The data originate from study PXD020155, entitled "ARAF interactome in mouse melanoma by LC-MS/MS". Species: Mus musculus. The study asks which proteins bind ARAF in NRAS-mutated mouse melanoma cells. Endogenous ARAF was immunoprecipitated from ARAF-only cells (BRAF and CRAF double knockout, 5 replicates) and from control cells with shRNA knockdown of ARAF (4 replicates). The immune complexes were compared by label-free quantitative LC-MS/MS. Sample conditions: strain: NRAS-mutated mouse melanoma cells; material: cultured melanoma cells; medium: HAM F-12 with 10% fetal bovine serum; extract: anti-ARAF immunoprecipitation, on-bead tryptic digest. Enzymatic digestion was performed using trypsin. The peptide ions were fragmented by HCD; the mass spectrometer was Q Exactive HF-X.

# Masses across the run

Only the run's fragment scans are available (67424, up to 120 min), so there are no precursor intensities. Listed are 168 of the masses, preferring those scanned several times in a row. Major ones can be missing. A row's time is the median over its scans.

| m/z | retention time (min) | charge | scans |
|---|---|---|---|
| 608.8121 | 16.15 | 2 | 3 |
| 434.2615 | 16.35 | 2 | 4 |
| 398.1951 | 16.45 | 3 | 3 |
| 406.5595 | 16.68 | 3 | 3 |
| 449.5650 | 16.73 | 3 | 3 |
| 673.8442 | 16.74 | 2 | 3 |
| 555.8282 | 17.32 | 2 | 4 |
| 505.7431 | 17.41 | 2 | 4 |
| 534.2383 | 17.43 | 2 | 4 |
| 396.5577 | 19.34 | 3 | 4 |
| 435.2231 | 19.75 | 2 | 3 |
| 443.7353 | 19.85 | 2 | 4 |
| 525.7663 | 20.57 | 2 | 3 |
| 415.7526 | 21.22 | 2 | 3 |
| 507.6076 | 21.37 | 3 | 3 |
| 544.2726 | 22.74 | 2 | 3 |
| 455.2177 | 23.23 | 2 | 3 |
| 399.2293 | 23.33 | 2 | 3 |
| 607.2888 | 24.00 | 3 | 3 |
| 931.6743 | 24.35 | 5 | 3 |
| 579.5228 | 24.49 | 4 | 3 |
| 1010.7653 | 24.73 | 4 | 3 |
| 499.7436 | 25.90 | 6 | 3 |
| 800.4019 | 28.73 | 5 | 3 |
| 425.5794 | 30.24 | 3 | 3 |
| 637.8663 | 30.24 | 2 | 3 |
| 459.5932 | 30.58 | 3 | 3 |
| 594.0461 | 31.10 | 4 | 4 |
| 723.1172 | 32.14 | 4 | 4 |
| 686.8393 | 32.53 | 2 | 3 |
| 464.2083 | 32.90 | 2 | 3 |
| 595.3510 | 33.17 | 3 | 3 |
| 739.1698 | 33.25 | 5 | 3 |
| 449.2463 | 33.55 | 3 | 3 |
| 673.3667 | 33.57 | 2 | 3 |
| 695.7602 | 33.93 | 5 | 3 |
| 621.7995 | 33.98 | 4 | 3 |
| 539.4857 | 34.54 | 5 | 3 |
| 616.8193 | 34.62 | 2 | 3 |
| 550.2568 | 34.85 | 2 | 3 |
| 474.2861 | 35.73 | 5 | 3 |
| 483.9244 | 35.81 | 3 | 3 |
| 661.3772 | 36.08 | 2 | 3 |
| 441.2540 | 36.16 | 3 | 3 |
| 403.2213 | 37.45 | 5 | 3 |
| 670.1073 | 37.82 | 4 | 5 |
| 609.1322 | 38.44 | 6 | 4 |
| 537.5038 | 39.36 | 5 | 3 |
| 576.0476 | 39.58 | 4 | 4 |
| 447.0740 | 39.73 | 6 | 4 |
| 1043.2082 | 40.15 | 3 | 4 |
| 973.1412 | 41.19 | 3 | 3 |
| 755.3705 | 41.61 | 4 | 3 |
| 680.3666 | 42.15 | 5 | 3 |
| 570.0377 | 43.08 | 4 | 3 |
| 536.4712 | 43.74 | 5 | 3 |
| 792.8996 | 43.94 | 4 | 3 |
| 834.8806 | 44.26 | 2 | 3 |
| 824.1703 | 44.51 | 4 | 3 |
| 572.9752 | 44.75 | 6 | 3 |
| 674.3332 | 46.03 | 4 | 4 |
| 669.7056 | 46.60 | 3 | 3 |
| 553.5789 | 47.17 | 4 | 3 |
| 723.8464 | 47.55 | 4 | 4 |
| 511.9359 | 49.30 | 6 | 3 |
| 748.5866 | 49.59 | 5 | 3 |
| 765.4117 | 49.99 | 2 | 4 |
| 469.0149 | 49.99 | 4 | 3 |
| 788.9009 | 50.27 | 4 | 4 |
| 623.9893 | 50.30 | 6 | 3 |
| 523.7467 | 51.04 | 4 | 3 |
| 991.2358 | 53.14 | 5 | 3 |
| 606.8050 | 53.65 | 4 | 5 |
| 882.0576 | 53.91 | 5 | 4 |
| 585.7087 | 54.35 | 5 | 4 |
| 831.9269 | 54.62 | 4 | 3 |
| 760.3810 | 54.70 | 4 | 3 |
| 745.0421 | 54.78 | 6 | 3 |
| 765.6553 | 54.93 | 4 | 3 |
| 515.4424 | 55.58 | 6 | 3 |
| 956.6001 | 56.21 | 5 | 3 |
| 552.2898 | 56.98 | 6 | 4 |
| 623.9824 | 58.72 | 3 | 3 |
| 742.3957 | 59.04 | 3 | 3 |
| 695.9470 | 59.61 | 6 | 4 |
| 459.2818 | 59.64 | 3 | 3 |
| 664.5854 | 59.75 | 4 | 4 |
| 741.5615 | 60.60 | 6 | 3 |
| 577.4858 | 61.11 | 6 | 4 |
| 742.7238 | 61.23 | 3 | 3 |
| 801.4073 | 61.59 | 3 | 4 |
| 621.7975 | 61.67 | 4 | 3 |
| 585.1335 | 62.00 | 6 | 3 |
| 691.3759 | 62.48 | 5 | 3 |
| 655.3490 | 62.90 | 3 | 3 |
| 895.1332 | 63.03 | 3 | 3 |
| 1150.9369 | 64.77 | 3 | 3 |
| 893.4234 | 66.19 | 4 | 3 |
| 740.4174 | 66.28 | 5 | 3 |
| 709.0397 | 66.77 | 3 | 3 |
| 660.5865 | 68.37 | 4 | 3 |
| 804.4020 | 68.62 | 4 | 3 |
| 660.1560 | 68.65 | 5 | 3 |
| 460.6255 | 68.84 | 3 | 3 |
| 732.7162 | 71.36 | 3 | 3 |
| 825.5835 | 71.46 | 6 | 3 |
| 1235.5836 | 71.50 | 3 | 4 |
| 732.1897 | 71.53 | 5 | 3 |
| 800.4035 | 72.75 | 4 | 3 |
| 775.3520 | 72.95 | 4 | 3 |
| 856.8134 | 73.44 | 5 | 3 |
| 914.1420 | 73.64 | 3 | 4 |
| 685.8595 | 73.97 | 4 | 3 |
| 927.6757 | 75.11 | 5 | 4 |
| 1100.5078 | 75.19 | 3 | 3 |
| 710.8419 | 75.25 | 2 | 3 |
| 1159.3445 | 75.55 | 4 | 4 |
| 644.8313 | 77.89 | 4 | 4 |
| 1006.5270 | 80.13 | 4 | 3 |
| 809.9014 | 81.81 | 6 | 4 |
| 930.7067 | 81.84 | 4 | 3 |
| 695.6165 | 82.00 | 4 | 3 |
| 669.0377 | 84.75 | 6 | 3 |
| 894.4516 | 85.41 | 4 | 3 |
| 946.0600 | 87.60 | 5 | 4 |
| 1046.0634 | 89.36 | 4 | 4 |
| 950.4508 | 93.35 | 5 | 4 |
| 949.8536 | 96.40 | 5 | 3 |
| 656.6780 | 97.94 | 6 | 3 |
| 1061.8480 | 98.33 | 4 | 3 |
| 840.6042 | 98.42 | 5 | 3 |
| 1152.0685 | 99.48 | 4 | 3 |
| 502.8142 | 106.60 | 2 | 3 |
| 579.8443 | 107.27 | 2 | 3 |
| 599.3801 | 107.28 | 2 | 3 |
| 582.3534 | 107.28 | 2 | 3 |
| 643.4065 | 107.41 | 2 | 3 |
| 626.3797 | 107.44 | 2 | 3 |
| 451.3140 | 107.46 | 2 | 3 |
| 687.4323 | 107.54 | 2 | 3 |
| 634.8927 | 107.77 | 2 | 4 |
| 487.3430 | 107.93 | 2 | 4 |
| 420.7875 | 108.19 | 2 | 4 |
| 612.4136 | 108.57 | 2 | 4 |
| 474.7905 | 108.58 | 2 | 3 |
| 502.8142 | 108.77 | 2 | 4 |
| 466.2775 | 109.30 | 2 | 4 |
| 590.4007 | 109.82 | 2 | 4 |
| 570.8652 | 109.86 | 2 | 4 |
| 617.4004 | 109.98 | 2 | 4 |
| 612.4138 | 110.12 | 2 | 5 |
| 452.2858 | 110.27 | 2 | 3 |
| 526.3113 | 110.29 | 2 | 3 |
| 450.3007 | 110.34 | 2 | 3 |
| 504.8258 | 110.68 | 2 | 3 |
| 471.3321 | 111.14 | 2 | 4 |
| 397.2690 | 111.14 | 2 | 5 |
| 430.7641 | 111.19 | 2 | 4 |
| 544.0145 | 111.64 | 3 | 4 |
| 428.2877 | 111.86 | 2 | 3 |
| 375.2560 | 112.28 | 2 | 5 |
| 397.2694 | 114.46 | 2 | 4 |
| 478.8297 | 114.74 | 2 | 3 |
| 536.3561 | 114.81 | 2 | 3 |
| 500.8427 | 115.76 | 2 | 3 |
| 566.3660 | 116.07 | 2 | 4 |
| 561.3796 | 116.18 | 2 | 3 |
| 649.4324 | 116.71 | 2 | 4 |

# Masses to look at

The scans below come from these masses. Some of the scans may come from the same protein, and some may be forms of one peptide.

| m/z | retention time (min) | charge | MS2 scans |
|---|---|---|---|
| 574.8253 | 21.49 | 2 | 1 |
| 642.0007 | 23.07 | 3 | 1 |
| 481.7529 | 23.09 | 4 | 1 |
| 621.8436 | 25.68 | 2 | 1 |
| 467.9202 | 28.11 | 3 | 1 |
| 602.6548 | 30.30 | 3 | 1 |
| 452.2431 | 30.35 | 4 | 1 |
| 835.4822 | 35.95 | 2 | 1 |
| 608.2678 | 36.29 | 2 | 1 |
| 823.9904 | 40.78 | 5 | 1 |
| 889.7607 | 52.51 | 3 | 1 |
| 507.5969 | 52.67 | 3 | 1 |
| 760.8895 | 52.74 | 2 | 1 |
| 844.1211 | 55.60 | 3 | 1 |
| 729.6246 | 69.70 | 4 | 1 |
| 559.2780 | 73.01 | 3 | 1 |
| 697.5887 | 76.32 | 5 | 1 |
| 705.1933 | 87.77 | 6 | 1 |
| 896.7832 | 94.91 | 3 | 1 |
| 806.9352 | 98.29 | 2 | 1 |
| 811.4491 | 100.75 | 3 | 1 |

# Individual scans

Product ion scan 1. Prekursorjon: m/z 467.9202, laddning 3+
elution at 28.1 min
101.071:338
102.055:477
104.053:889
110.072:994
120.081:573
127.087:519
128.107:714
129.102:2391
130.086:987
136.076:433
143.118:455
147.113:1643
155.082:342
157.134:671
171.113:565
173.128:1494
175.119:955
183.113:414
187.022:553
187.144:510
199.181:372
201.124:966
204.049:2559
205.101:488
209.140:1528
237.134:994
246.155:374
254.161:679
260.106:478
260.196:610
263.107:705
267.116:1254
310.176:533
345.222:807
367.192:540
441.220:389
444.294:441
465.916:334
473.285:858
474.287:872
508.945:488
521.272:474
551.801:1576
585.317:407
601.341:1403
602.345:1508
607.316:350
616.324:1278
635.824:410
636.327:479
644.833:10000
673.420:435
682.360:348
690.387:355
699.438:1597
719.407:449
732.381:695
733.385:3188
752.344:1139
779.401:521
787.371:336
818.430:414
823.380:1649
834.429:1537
Proposed sequence: IGEQRTGSEVIGR, very strong, 99%
From: TRIO and F-actin-binding protein (Triobp, Q99KW3)
Fragment assignments: 175.119 y1; 345.222 y3; 444.294 y4; 818.430 y8; 551.801 y10++; 616.324 y11++; 644.833 y12++; 171.113 b2; 607.316 y11-H2O++; 635.824 y12-H2O++; 636.327 y12-NH3++; 143.118 a2; 101.071 imm Q; 102.055 imm E

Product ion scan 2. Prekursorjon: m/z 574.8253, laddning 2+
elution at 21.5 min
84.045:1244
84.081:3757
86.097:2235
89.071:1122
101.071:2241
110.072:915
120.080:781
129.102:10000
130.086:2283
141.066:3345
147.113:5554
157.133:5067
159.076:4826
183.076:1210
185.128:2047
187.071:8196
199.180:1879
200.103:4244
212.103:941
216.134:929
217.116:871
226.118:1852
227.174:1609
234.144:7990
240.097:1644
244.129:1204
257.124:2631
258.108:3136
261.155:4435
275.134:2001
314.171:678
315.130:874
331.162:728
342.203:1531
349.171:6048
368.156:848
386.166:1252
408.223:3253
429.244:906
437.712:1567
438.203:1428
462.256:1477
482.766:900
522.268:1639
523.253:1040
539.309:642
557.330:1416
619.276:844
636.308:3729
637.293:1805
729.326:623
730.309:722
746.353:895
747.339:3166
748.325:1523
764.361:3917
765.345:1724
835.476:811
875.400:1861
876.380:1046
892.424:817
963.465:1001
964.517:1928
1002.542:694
Proposed sequence: AIEAFREGKK, strong, 90%
From: Probable ATP-dependent RNA helicase DDX41 (Ddx41, Q91VN6)
Fragment assignments: 147.113 y1; 835.476 y7; 964.517 y8; 482.766 y8++; 539.309 y9++; 185.128 b2; 314.171 b3; 1002.542 b9; 129.102 y1-H2O; 130.086 y1-NH3; 157.133 a2; 84.045 imm E-H2O; 84.081 imm K-NH3; 86.097 imm L/I; 120.080 imm F

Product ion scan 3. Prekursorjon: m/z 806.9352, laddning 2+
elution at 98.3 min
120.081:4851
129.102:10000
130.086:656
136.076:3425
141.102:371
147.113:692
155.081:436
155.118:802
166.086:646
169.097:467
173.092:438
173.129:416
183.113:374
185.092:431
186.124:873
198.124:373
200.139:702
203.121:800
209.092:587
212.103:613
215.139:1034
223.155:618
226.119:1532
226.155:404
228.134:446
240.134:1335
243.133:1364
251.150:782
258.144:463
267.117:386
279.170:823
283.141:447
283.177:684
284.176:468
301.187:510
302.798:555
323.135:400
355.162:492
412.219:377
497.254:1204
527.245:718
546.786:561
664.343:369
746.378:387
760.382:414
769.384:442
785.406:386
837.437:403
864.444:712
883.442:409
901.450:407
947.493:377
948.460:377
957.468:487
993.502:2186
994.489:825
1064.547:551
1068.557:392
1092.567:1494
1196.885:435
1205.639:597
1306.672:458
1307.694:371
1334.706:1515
Proposed sequence: SSRGLYSIEVLELF, very strong, 99%
From: Nucleolar protein 11 (Nol11, Q8BJW5)
Fragment assignments: 166.086 y1; 279.170 y2; 664.343 b6; 864.444 b8; 993.502 b9; 497.254 b9++; 1092.567 b10; 546.786 b10++; 1205.639 b11; 1334.706 b12; 120.081 imm F; 136.076 imm Y

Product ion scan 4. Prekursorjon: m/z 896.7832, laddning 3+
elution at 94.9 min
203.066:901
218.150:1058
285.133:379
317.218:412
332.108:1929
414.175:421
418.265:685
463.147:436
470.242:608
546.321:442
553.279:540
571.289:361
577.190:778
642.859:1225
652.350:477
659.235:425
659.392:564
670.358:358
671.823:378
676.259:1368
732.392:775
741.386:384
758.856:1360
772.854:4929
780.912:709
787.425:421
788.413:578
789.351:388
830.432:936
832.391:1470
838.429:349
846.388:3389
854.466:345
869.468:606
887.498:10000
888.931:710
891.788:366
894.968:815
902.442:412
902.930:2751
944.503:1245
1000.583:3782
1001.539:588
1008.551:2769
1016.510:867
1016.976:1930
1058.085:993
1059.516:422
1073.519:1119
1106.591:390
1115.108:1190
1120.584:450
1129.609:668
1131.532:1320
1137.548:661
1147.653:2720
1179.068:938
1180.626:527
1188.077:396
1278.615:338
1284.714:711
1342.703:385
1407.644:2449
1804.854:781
Proposed sequence: SLALADDVDLQHVASVTDSFTGADLK, weak, 60%
From: Peroxisomal ATPase PEX1 (Pex1, Q5BL07), if the peptide is right
Fragment assignments: 838.429 y8; 894.968 y17++; 1059.516 y20++; 1278.615 b12

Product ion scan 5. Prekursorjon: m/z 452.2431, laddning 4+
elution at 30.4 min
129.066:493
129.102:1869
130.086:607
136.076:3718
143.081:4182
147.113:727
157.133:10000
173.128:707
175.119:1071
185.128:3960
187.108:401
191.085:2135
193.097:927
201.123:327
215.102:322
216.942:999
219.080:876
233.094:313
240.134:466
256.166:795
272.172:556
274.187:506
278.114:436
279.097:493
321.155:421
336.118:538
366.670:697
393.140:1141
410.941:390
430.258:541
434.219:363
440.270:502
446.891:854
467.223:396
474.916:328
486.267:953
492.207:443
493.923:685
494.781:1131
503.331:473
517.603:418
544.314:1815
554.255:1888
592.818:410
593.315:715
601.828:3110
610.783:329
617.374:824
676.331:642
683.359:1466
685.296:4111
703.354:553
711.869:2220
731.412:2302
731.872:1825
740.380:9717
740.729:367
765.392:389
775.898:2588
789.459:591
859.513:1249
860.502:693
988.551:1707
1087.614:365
Proposed sequence: ALAAGGYDVEKNNSRIK, very strong, 99%
From: Histone H1.5 (H1-5, P43276)
Fragment assignments: 147.113 y1; 503.331 y4; 617.374 y5; 731.412 y6; 859.513 y7; 430.258 y7++; 988.551 y8; 494.781 y8++; 1087.614 y9; 544.314 y9++; 601.828 y10++; 683.359 y11++; 711.869 y12++; 474.916 y12+++; 740.380 y13++; 493.923 y13+++; 775.898 y14++; 517.603 y14+++; 185.128 b2; 256.166 b3; 129.102 y1-H2O; 130.086 y1-NH3; 486.267 y8-NH3++; 592.818 y10-H2O++; 593.315 y10-NH3++; 703.354 y12-NH3++; 731.872 y13-NH3++; 157.133 a2; 129.066 internal AG; 143.081 internal AA; 187.108 internal DV-CO; 215.102 internal DV; 278.114 internal GGY; 279.097 internal YD; 336.118 internal GYD; 393.140 internal GGYD; 136.076 imm Y

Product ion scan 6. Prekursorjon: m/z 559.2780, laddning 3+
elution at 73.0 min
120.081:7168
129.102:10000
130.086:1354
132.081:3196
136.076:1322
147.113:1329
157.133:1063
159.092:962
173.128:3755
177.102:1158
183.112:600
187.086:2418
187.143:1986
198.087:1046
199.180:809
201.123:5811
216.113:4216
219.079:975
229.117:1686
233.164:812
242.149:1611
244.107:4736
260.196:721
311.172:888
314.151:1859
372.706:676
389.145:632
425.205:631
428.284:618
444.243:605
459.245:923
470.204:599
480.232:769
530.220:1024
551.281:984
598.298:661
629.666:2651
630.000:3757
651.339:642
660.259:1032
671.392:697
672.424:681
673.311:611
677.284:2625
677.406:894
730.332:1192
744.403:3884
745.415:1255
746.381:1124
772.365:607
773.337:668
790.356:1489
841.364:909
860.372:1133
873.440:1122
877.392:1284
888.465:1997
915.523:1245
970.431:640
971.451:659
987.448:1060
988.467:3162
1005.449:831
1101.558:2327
Proposed sequence: GWMSILDEPGEWKK, very strong, 99%
From: TRIO and F-actin-binding protein (Triobp, Q99KW3)
Fragment assignments: 147.113 y1; 744.403 y6; 372.706 y6++; 873.440 y7; 988.467 y8; 1101.558 y9; 551.281 y9++; 651.339 y11++; 244.107 b2; 129.102 y1-H2O; 130.086 y1-NH3; 971.451 y8-NH3; 216.113 a2; 470.204 internal PGEW; 598.298 internal PGEWK; 159.092 imm W

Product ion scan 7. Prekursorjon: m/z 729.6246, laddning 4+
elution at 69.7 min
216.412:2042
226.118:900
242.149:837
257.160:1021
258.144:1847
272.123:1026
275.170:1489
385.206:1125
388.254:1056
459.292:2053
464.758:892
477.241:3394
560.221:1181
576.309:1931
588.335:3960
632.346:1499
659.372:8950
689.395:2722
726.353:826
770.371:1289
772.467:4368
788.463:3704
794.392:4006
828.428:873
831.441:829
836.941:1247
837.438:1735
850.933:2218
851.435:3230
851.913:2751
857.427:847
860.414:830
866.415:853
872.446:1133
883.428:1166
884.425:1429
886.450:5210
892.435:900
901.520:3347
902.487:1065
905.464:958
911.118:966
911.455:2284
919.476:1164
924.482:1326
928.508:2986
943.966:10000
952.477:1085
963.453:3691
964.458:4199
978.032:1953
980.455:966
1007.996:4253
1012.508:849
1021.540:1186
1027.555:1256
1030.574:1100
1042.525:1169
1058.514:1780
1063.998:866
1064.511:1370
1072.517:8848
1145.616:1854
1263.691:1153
Proposed sequence: LAYGTGREDIRPEEIADQELAEAIQK, very strong, 99%
From: Protein DDI1 homolog 2 (Ddi2, A2ADY9)
Fragment assignments: 275.170 y2; 388.254 y3; 459.292 y4; 588.335 y5; 659.372 y6; 911.118 y24+++; 963.453 b9; 794.392 b14++; 850.933 b15++; 886.450 b16++; 943.966 b17++; 1007.996 b18++; 1072.517 b19++; 257.160 y2-H2O; 258.144 y2-NH3; 1063.998 b19-NH3++; 242.149 internal IQ; 272.123 internal AEA; 385.206 internal LAEA; 851.435 b15++ 13C; 911.455 y24+++ 13C; 964.458 b9 13C

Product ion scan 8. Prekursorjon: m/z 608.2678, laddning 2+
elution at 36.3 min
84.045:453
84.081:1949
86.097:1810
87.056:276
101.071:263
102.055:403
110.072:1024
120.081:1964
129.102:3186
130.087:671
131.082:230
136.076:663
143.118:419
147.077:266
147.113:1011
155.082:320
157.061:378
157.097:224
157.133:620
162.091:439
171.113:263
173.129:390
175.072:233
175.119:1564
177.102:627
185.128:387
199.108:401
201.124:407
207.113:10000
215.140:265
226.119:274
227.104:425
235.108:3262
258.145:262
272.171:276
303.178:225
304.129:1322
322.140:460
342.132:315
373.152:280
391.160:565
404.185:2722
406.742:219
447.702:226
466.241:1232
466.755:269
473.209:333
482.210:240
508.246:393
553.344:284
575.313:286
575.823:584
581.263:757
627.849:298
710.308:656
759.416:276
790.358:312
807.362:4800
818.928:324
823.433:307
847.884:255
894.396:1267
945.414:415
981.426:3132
Proposed sequence: SFSSPEDYQR, very strong, 99%
From: RNA-binding protein 7 (Rbm7, Q9CQT2)
Fragment assignments: 175.119 y1; 303.178 y2; 466.241 y3; 581.263 y4; 710.308 y5; 807.362 y6; 404.185 y6++; 894.396 y7; 447.702 y7++; 981.426 y8; 235.108 b2; 322.140 b3; 482.210 y8-H2O++; 304.129 b3-H2O; 391.160 b4-H2O; 207.113 a2; 147.077 internal SS-CO; 157.061 internal SS-H2O; 175.072 internal SS; 199.108 internal PE-CO; 227.104 internal PE; 342.132 internal PED; 84.045 imm E-H2O; 101.071 imm Q; 102.055 imm E; 120.081 imm F; 136.076 imm Y

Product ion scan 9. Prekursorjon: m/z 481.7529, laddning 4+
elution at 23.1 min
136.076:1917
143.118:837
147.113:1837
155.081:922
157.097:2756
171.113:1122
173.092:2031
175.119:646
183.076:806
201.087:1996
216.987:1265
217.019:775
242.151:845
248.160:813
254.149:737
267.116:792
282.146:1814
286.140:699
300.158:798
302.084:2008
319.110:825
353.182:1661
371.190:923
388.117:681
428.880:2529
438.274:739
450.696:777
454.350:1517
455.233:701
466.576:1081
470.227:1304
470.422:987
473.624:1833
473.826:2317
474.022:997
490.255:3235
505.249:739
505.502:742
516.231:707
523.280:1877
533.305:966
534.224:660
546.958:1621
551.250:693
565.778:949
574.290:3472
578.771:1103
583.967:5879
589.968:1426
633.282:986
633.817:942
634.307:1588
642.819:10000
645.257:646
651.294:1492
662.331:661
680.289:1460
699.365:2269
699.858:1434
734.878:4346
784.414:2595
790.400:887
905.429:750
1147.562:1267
Proposed sequence: GVEAVAIHGGKDQEERTK, very strong, 99%
From: Probable ATP-dependent RNA helicase DDX41 (Ddx41, Q91VN6)
Fragment assignments: 147.113 y1; 248.160 y2; 533.305 y4; 790.400 y6; 905.429 y7; 1147.562 y10; 574.290 y10++; 642.819 y11++; 428.880 y11+++; 699.365 y12++; 466.576 y12+++; 734.878 y13++; 490.255 y13+++; 784.414 y14++; 523.280 y14+++; 546.958 y15+++; 589.968 y16+++; 157.097 b2; 286.140 b3; 565.778 y10-NH3++; 633.817 y11-H2O++; 634.307 y11-NH3++; 143.118 internal AV-CO; 171.113 internal AV; 173.092 internal EA-CO; 183.076 internal EA-H2O; 201.087 internal EA; 242.151 internal AVA; 282.146 internal VEA-H2O; 300.158 internal VEA; 371.190 internal EAVA

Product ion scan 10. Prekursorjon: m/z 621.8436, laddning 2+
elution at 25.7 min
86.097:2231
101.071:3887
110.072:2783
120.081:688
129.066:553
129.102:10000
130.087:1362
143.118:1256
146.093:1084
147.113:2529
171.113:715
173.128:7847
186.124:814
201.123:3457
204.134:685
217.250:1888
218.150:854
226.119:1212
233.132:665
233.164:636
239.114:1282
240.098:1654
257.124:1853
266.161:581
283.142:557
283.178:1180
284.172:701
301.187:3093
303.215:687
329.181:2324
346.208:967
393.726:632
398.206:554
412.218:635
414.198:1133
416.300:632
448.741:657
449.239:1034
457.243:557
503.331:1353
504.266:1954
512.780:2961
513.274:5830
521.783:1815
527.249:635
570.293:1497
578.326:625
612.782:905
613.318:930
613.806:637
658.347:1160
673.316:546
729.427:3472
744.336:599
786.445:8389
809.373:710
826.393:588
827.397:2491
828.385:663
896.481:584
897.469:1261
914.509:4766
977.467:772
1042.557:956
Proposed sequence: SLQQGPESLRK, very strong, 99%
From: TRIO and F-actin-binding protein (Triobp, Q99KW3)
Fragment assignments: 147.113 y1; 303.215 y2; 416.300 y3; 503.331 y4; 729.427 y6; 786.445 y7; 393.726 y7++; 914.509 y8; 1042.557 y9; 521.783 y9++; 578.326 y10++; 201.123 b2; 329.181 b3; 457.243 b4; 827.397 b8; 129.102 y1-H2O; 130.087 y1-NH3; 896.481 y8-H2O; 897.469 y8-NH3; 449.239 y8-NH3++; 512.780 y9-H2O++; 513.274 y9-NH3++; 809.373 b8-H2O; 173.128 a2; 301.187 a3; 257.124 internal QQ; 283.142 internal QGP; 86.097 imm L/I; 101.071 imm Q

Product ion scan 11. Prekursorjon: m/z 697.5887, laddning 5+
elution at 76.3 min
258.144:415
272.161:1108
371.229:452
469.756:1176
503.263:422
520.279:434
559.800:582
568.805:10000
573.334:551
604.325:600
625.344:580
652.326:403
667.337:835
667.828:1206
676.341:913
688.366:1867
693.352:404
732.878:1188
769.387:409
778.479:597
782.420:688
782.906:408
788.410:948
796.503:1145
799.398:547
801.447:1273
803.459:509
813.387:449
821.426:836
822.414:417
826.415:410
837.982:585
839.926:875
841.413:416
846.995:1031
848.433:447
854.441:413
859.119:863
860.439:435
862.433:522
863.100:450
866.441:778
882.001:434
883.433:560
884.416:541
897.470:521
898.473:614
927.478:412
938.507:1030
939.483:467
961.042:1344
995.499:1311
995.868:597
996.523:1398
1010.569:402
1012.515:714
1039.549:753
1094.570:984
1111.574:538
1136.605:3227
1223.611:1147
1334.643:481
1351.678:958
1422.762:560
Proposed sequence: SALVKPVTINVGRAGAASLDVIQEVEYVKEEAK, strong, 90%
From: Probable ATP-dependent RNA helicase DDX41 (Ddx41, Q91VN6)
Fragment assignments: 604.325 y5; 995.499 y8; 1094.570 y9; 1223.611 y10; 1351.678 y11; 676.341 y11++; 732.878 y12++; 782.420 y13++; 839.926 y14++; 1039.549 y19++; 693.352 y19+++; 859.119 y24+++; 995.868 y28+++; 272.161 b3; 371.229 b4; 796.503 b8; 846.995 b18++; 961.042 b20++; 1010.569 b21++; 1334.643 y11-NH3; 667.337 y11-H2O++; 667.828 y11-NH3++; 778.479 b8-H2O; 837.982 b18-H2O++; 520.279 internal EYVK

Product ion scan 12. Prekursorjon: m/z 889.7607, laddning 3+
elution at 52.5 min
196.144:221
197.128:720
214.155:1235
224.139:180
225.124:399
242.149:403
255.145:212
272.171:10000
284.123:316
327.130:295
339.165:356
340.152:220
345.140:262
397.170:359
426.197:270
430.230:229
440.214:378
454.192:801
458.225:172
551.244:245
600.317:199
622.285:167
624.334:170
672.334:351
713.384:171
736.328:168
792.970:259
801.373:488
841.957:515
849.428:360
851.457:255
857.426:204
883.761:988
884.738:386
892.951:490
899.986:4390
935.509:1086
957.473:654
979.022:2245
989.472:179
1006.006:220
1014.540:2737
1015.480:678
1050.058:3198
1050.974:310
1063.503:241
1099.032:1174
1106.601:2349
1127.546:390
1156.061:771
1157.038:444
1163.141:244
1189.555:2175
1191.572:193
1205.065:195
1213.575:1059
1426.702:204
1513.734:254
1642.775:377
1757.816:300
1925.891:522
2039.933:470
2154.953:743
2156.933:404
Proposed sequence: QLDGGPADESGPRPVQYVESTPDPR, very strong, 99%
From: MAPK regulated corepressor interacting protein 2 (Mcrip2, Q9CQB2)
Fragment assignments: 272.171 y2; 672.334 y6; 801.373 y7; 1063.503 y9; 1191.572 y10; 849.428 y15++; 892.951 y16++; 957.473 y17++; 1099.032 y20++; 1127.546 y21++; 1156.061 y22++; 1213.575 y23++; 242.149 b2; 255.145 y2-NH3; 1205.065 y23-NH3++; 224.139 b2-H2O; 225.124 b2-NH3; 339.165 b3-H2O; 340.152 b3-NH3; 397.170 b4-NH3; 454.192 b5-NH3; 551.244 b6-NH3; 622.285 b7-NH3; 736.328 b8-H2O; 989.472 b19-H2O++; 1189.555 b23-H2O++; 214.155 a2; 883.761 precursor-H2O+++; 197.128 internal PV; 284.123 internal PAD; 327.130 internal DGGP

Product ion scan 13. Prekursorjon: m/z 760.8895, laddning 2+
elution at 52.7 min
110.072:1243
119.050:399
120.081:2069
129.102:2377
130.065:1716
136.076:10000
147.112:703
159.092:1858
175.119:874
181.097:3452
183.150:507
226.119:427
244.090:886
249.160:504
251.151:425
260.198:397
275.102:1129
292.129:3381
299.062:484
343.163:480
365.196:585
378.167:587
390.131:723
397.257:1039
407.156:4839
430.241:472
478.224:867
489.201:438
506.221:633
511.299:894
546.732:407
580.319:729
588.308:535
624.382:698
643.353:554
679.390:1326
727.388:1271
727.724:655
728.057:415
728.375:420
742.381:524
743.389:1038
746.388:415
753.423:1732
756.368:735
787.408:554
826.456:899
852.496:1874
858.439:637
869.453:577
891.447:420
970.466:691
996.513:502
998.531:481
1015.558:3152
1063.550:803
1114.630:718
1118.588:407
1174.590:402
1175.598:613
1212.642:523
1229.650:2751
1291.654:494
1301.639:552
Proposed sequence: YQDVYVELNHIK, very strong, 99%
From: TRIO and F-actin-binding protein (Triobp, Q99KW3)
Fragment assignments: 147.112 y1; 260.198 y2; 397.257 y3; 511.299 y4; 624.382 y5; 753.423 y6; 852.496 y7; 1015.558 y8; 1114.630 y9; 1229.650 y10; 292.129 b2; 407.156 b3; 506.221 b4; 129.102 y1-H2O; 998.531 y8-NH3; 1212.642 y10-NH3; 275.102 b2-NH3; 390.131 b3-NH3; 489.201 b4-NH3; 251.151 internal HI; 343.163 internal QDV; 365.196 internal LNH; 378.167 internal DVY; 110.072 imm H; 136.076 imm Y

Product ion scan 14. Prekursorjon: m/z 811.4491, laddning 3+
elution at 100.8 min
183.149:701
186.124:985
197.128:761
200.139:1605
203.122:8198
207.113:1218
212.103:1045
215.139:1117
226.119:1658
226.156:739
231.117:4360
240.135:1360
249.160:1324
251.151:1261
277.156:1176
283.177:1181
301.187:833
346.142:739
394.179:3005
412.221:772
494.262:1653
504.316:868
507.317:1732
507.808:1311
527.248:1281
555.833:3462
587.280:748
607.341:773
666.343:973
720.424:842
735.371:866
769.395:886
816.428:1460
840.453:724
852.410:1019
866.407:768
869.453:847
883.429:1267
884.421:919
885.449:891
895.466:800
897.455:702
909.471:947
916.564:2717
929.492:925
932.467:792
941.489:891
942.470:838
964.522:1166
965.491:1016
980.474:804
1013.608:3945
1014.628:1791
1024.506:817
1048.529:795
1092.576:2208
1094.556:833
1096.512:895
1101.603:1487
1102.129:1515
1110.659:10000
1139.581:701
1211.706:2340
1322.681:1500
Proposed sequence: MVYLLECLQKTPPPVLIFAEK, very strong, 99%
From: Probable ATP-dependent RNA helicase DDX41 (Ddx41, Q91VN6)
Fragment assignments: 494.262 y4; 607.341 y5; 720.424 y6; 916.564 y8; 1013.608 y9; 1110.659 y10; 555.833 y10++; 1211.706 y11; 1101.603 y19++; 231.117 b2; 394.179 b3; 852.410 b7; 965.491 b8; 1322.681 b11; 203.122 a2; 197.128 internal PV; 249.160 internal YL-CO; 277.156 internal YL; 346.142 internal LEC; 504.316 internal PPPVL

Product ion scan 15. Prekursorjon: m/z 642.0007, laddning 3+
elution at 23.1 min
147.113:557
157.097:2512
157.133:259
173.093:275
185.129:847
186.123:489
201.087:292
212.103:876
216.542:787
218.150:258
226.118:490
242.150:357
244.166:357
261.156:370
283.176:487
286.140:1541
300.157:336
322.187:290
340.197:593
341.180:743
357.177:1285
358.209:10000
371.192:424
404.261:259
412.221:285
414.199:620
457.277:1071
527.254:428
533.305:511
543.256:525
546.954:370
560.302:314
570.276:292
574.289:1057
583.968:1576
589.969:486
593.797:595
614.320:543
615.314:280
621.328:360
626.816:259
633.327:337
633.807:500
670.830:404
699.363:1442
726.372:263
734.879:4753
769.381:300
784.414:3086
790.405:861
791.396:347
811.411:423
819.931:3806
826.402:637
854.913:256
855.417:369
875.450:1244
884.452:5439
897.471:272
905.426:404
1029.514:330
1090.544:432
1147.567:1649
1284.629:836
The same neutral mass as scan 9, in a different charge state and at about the same time. The peaks in common include scan 9's y7, y10, y10++, y12++, y13++, y14++, y15+++ and y16+++.
Proposed sequence: GVEAVAIHGGKDQEERTK, very strong, 99%
From: Probable ATP-dependent RNA helicase DDX41 (Ddx41, Q91VN6)
Fragment assignments: 147.113 y1; 404.261 y3; 533.305 y4; 790.405 y6; 905.426 y7; 1090.544 y9; 1147.567 y10; 574.289 y10++; 1284.629 y11; 699.363 y12++; 734.879 y13++; 784.414 y14++; 819.931 y15++; 546.954 y15+++; 884.452 y16++; 589.969 y16+++; 157.097 b2; 286.140 b3; 357.177 b4; 633.807 y11-H2O++; 726.372 y13-NH3++; 811.411 y15-NH3++; 875.450 y16-H2O++; 157.133 internal AI-CO; 173.093 internal EA-CO; 185.129 internal AI; 186.123 internal GK; 201.087 internal EA; 242.150 internal AVA; 300.157 internal VEA; 322.187 internal AIH; 371.192 internal EAVA; 543.256 internal QEER

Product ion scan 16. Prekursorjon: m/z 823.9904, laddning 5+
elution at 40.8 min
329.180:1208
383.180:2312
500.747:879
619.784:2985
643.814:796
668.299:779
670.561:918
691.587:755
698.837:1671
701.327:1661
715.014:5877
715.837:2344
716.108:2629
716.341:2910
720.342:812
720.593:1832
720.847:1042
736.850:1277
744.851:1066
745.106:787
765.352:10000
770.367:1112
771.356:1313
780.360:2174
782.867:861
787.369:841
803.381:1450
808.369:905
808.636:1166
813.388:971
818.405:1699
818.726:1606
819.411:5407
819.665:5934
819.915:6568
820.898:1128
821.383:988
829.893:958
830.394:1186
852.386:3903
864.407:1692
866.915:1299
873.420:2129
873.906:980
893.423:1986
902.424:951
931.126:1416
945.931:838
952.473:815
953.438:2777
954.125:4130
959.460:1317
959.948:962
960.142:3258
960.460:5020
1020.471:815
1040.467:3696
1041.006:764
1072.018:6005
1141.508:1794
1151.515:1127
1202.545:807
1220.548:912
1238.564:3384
Proposed sequence: IQFRSGSSHASQDASVSYPQHHVGNLSPTSTSPNSYER, strong, 90%
From: RNA-binding protein 7 (Rbm7, Q9CQT2)
Fragment assignments: 668.299 y5; 765.352 y6; 383.180 y6++; 852.386 y7; 953.438 y8; 1040.467 y9; 1141.508 y10; 1238.564 y11; 619.784 y11++; 500.747 b9++; 643.814 b12++; 701.327 b13++; 736.850 b14++; 780.360 b15++; 829.893 b16++; 873.420 b17++; 803.381 b22+++; 893.423 b25+++; 931.126 b26+++; 960.142 b27+++; 1220.548 y11-H2O; 771.356 b15-H2O++; 820.898 b16-H2O++; 821.383 b16-NH3++; 864.407 b17-H2O++; 945.931 b18-H2O++; 830.394 b16++ 13C

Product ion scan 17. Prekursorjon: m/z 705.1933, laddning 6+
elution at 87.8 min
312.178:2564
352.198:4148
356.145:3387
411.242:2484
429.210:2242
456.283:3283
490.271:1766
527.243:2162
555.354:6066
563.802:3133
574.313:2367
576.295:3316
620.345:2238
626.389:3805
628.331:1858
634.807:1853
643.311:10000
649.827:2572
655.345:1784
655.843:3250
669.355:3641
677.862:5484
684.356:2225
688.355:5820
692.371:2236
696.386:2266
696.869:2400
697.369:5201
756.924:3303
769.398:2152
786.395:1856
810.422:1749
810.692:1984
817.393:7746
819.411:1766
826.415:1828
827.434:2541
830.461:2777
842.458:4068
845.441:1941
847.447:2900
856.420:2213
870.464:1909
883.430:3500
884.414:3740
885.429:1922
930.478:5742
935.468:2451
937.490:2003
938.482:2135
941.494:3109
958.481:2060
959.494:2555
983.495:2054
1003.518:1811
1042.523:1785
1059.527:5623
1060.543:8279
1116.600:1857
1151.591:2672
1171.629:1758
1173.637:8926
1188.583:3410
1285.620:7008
Proposed sequence: KDVLVATDVASKGLDFPAIQHVINYDMPEEIENYVHR, strong, 90%
From: Probable ATP-dependent RNA helicase DDX41 (Ddx41, Q91VN6)
Fragment assignments: 312.178 y2; 411.242 y3; 574.313 y4; 688.355 y5; 817.393 y6; 930.478 y7; 1059.527 y8; 1188.583 y9; 1285.620 y10; 643.311 y10++; 429.210 y10+++; 856.420 y21+++; 456.283 b4; 555.354 b5; 626.389 b6; 842.458 b8; 756.924 b15++; 830.461 b16++; 937.490 b26+++; 634.807 y10-NH3++; 870.464 b17-NH3++; 356.145 internal PEE; 490.271 internal VINY

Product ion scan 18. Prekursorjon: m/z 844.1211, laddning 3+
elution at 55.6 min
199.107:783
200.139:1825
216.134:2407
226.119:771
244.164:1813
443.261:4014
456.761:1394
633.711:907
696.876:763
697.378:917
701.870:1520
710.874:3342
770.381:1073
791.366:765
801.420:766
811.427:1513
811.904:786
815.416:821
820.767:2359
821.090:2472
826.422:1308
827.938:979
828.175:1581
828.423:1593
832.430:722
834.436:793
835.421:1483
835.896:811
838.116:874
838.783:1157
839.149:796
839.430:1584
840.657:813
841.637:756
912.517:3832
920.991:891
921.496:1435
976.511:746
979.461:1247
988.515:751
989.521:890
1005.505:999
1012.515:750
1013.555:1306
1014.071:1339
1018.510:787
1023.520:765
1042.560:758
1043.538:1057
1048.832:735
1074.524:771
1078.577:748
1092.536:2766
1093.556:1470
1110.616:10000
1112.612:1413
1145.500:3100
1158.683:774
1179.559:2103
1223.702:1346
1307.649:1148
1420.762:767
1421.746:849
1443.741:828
Proposed sequence: KSFDANGASTLSKLPTPTASLPAQK, strong, 90%
From: WW domain-containing adapter protein with coiled-coil (Wac, Q924H7)
Fragment assignments: 443.261 y4; 912.517 y9; 456.761 y9++; 1013.555 y10; 1110.616 y11; 1223.702 y12; 216.134 b2; 791.366 b8; 979.461 b10; 1092.536 b11; 1179.559 b12; 1307.649 b13; 1420.762 b14; 710.874 b14++; 697.378 y7-NH3; 199.107 b2-NH3; 1074.524 b11-H2O; 701.870 b14-H2O++; 801.420 b16-NH3++; 838.116 precursor-H2O+++

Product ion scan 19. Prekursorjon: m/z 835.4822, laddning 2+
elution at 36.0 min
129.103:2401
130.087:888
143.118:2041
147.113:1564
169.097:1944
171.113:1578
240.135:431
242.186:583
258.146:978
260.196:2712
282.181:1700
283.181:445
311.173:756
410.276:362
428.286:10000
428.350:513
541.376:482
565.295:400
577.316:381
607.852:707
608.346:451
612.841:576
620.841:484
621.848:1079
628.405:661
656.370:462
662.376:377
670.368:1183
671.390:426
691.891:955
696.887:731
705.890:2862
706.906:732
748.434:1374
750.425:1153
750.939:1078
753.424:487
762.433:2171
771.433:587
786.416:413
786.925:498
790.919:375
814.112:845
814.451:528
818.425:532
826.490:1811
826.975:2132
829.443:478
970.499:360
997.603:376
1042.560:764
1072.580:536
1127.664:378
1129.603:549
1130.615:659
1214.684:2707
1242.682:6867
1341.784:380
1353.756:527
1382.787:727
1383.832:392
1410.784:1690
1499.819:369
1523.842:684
Proposed sequence: AVSASKERGGVSLPALK, very strong, 99%
From: Histone H1.5 (H1-5, P43276)
Fragment assignments: 147.113 y1; 260.196 y2; 428.286 y4; 541.376 y5; 628.405 y6; 997.603 y10; 1341.784 y13; 671.390 y13++; 706.906 y14++; 750.425 y15++; 171.113 b2; 258.146 b3; 829.443 b8; 1042.560 b11; 1129.603 b12; 565.295 b12++; 1242.682 b13; 621.848 b13++; 670.368 b14++; 1410.784 b15; 705.890 b15++; 1523.842 b16; 762.433 b16++; 129.103 y1-H2O; 130.087 y1-NH3; 242.186 y2-H2O; 410.276 y4-H2O; 240.135 b3-H2O; 311.173 b4-H2O; 612.841 b13-H2O++; 696.887 b15-H2O++; 753.424 b16-H2O++; 143.118 a2; 1214.684 a13; 826.490 precursor-H2O++; 826.975 precursor-NH3++; 169.097 internal PA; 282.181 internal LPA; 1130.615 b12 13C

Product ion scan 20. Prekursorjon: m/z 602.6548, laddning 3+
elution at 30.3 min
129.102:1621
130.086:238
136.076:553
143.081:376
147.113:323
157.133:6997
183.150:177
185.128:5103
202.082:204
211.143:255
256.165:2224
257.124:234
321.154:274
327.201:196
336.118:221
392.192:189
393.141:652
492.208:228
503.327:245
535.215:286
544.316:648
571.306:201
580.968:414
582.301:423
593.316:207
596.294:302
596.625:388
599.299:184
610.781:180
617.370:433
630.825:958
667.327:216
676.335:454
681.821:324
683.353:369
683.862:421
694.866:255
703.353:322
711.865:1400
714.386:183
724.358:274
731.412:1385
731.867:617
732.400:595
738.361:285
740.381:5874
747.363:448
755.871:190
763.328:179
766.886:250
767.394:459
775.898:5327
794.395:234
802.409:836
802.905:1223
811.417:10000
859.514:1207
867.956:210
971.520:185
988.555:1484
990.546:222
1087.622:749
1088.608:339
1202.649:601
The same neutral mass as scan 5, at another charge and at about the same time. The peaks in common include that scan's y7, y8, y9, y9++, y11++, y12++, y13++ and y14++.
Proposed sequence: ALAAGGYDVEKNNSRIK, very strong, 99%
From: Histone H1.5 (H1-5, P43276)
Fragment assignments: 147.113 y1; 503.327 y4; 617.370 y5; 731.412 y6; 859.514 y7; 988.555 y8; 1087.622 y9; 544.316 y9++; 1202.649 y10; 683.353 y11++; 711.865 y12++; 740.381 y13++; 775.898 y14++; 811.417 y15++; 867.956 y16++; 185.128 b2; 256.165 b3; 327.201 b4; 129.102 y1-H2O; 130.086 y1-NH3; 714.386 y6-NH3; 971.520 y8-NH3; 593.316 y10-NH3++; 703.353 y12-NH3++; 731.867 y13-NH3++; 766.886 y14-H2O++; 767.394 y14-NH3++; 802.409 y15-H2O++; 802.905 y15-NH3++; 157.133 a2; 143.081 internal AA; 202.082 internal NS; 257.124 internal AAGG; 336.118 internal GYD; 393.141 internal GGYD; 136.076 imm Y

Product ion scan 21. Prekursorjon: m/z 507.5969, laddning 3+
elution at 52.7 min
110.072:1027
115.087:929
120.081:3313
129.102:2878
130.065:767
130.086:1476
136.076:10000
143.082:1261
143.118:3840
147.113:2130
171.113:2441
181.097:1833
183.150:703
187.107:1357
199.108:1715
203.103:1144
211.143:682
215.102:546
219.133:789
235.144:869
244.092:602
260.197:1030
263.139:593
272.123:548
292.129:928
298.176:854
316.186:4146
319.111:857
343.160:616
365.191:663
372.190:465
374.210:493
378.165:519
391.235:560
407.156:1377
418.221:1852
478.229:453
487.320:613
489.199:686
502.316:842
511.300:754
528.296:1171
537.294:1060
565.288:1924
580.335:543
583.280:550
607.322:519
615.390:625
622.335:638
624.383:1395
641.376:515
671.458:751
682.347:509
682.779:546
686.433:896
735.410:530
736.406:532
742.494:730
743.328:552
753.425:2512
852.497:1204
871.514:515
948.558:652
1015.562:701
Same neutral mass as scan 13, at another charge and at about the same time. Recurring here: scan 13's b3, y1, y2, y4, y5, y6, y7 and y8.
Proposed sequence: YQDVYVELNHIK, very strong, 99%
From: TRIO and F-actin-binding protein (Triobp, Q99KW3)
Fragment assignments: 147.113 y1; 260.197 y2; 511.300 y4; 624.383 y5; 753.425 y6; 852.497 y7; 1015.562 y8; 292.129 b2; 407.156 b3; 129.102 y1-H2O; 130.086 y1-NH3; 735.410 y6-H2O; 489.199 b4-NH3; 343.160 internal QDV; 365.191 internal LNH; 378.165 internal DVY; 110.072 imm H; 136.076 imm Y

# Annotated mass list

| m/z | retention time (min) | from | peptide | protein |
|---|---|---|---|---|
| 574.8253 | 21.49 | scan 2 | AIEAFREGKK | Ddx41 |
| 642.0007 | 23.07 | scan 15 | GVEAVAIHGGKDQEERTK | Ddx41 |
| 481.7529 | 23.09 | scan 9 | GVEAVAIHGGKDQEERTK | Ddx41 |
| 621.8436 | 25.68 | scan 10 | SLQQGPESLRK | Triobp |
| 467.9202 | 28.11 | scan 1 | IGEQRTGSEVIGR | Triobp |
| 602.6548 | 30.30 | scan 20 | ALAAGGYDVEKNNSRIK | H1-5 |
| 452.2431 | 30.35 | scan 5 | ALAAGGYDVEKNNSRIK | H1-5 |
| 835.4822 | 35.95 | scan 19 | AVSASKERGGVSLPALK | H1-5 |
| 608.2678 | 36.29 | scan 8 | SFSSPEDYQR | Rbm7 |
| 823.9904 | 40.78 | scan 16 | IQFRSGSSHASQDASVSYPQHHVGNLSPTSTSPNSYER | Rbm7 |
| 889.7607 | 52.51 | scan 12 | QLDGGPADESGPRPVQYVESTPDPR | Mcrip2 |
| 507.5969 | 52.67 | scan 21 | YQDVYVELNHIK | Triobp |
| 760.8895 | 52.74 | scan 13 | YQDVYVELNHIK | Triobp |
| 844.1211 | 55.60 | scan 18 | KSFDANGASTLSKLPTPTASLPAQK | Wac |
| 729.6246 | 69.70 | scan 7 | LAYGTGREDIRPEEIADQELAEAIQK | Ddi2 |
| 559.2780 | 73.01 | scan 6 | GWMSILDEPGEWKK | Triobp |
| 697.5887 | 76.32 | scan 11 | SALVKPVTINVGRAGAASLDVIQEVEYVKEEAK | Ddx41 |
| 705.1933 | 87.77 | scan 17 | KDVLVATDVASKGLDFPAIQHVINYDMPEEIENYVHR | Ddx41 |
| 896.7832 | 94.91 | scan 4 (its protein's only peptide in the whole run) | SLALADDVDLQHVASVTDSFTGADLK (uncertain) | Pex1, if the peptide is right (rests on one peptide) |
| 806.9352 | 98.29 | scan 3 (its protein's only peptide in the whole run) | SSRGLYSIEVLELF | Nol11 (rests on one peptide) |
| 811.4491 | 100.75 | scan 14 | MVYLLECLQKTPPPVLIFAEK | Ddx41 |

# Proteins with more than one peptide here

- Scans 1, 6, 10, 13 and 21: 4 peptides of TRIO and F-actin-binding protein (Triobp, Q99KW3). These scans cover residues 1445-1458, 1567-1579, 1829-1839 and 1970-1981 of its 2014 residues.
- Scans 2, 9, 11, 14, 15 and 17: 5 peptides of Probable ATP-dependent RNA helicase DDX41 (Ddx41, Q91VN6). These scans cover residues 388-441 and 456-519 of its 622 residues.
- Scans 5, 19 and 20: 2 peptides of Histone H1.5 (H1-5, P43276). These scans cover residues 47-63 and 65-81 of its 223 residues.
- Scans 8 and 16: 2 peptides of RNA-binding protein 7 (Rbm7, Q9CQT2). These scans cover residues 82-119 and 134-143 of its 265 residues.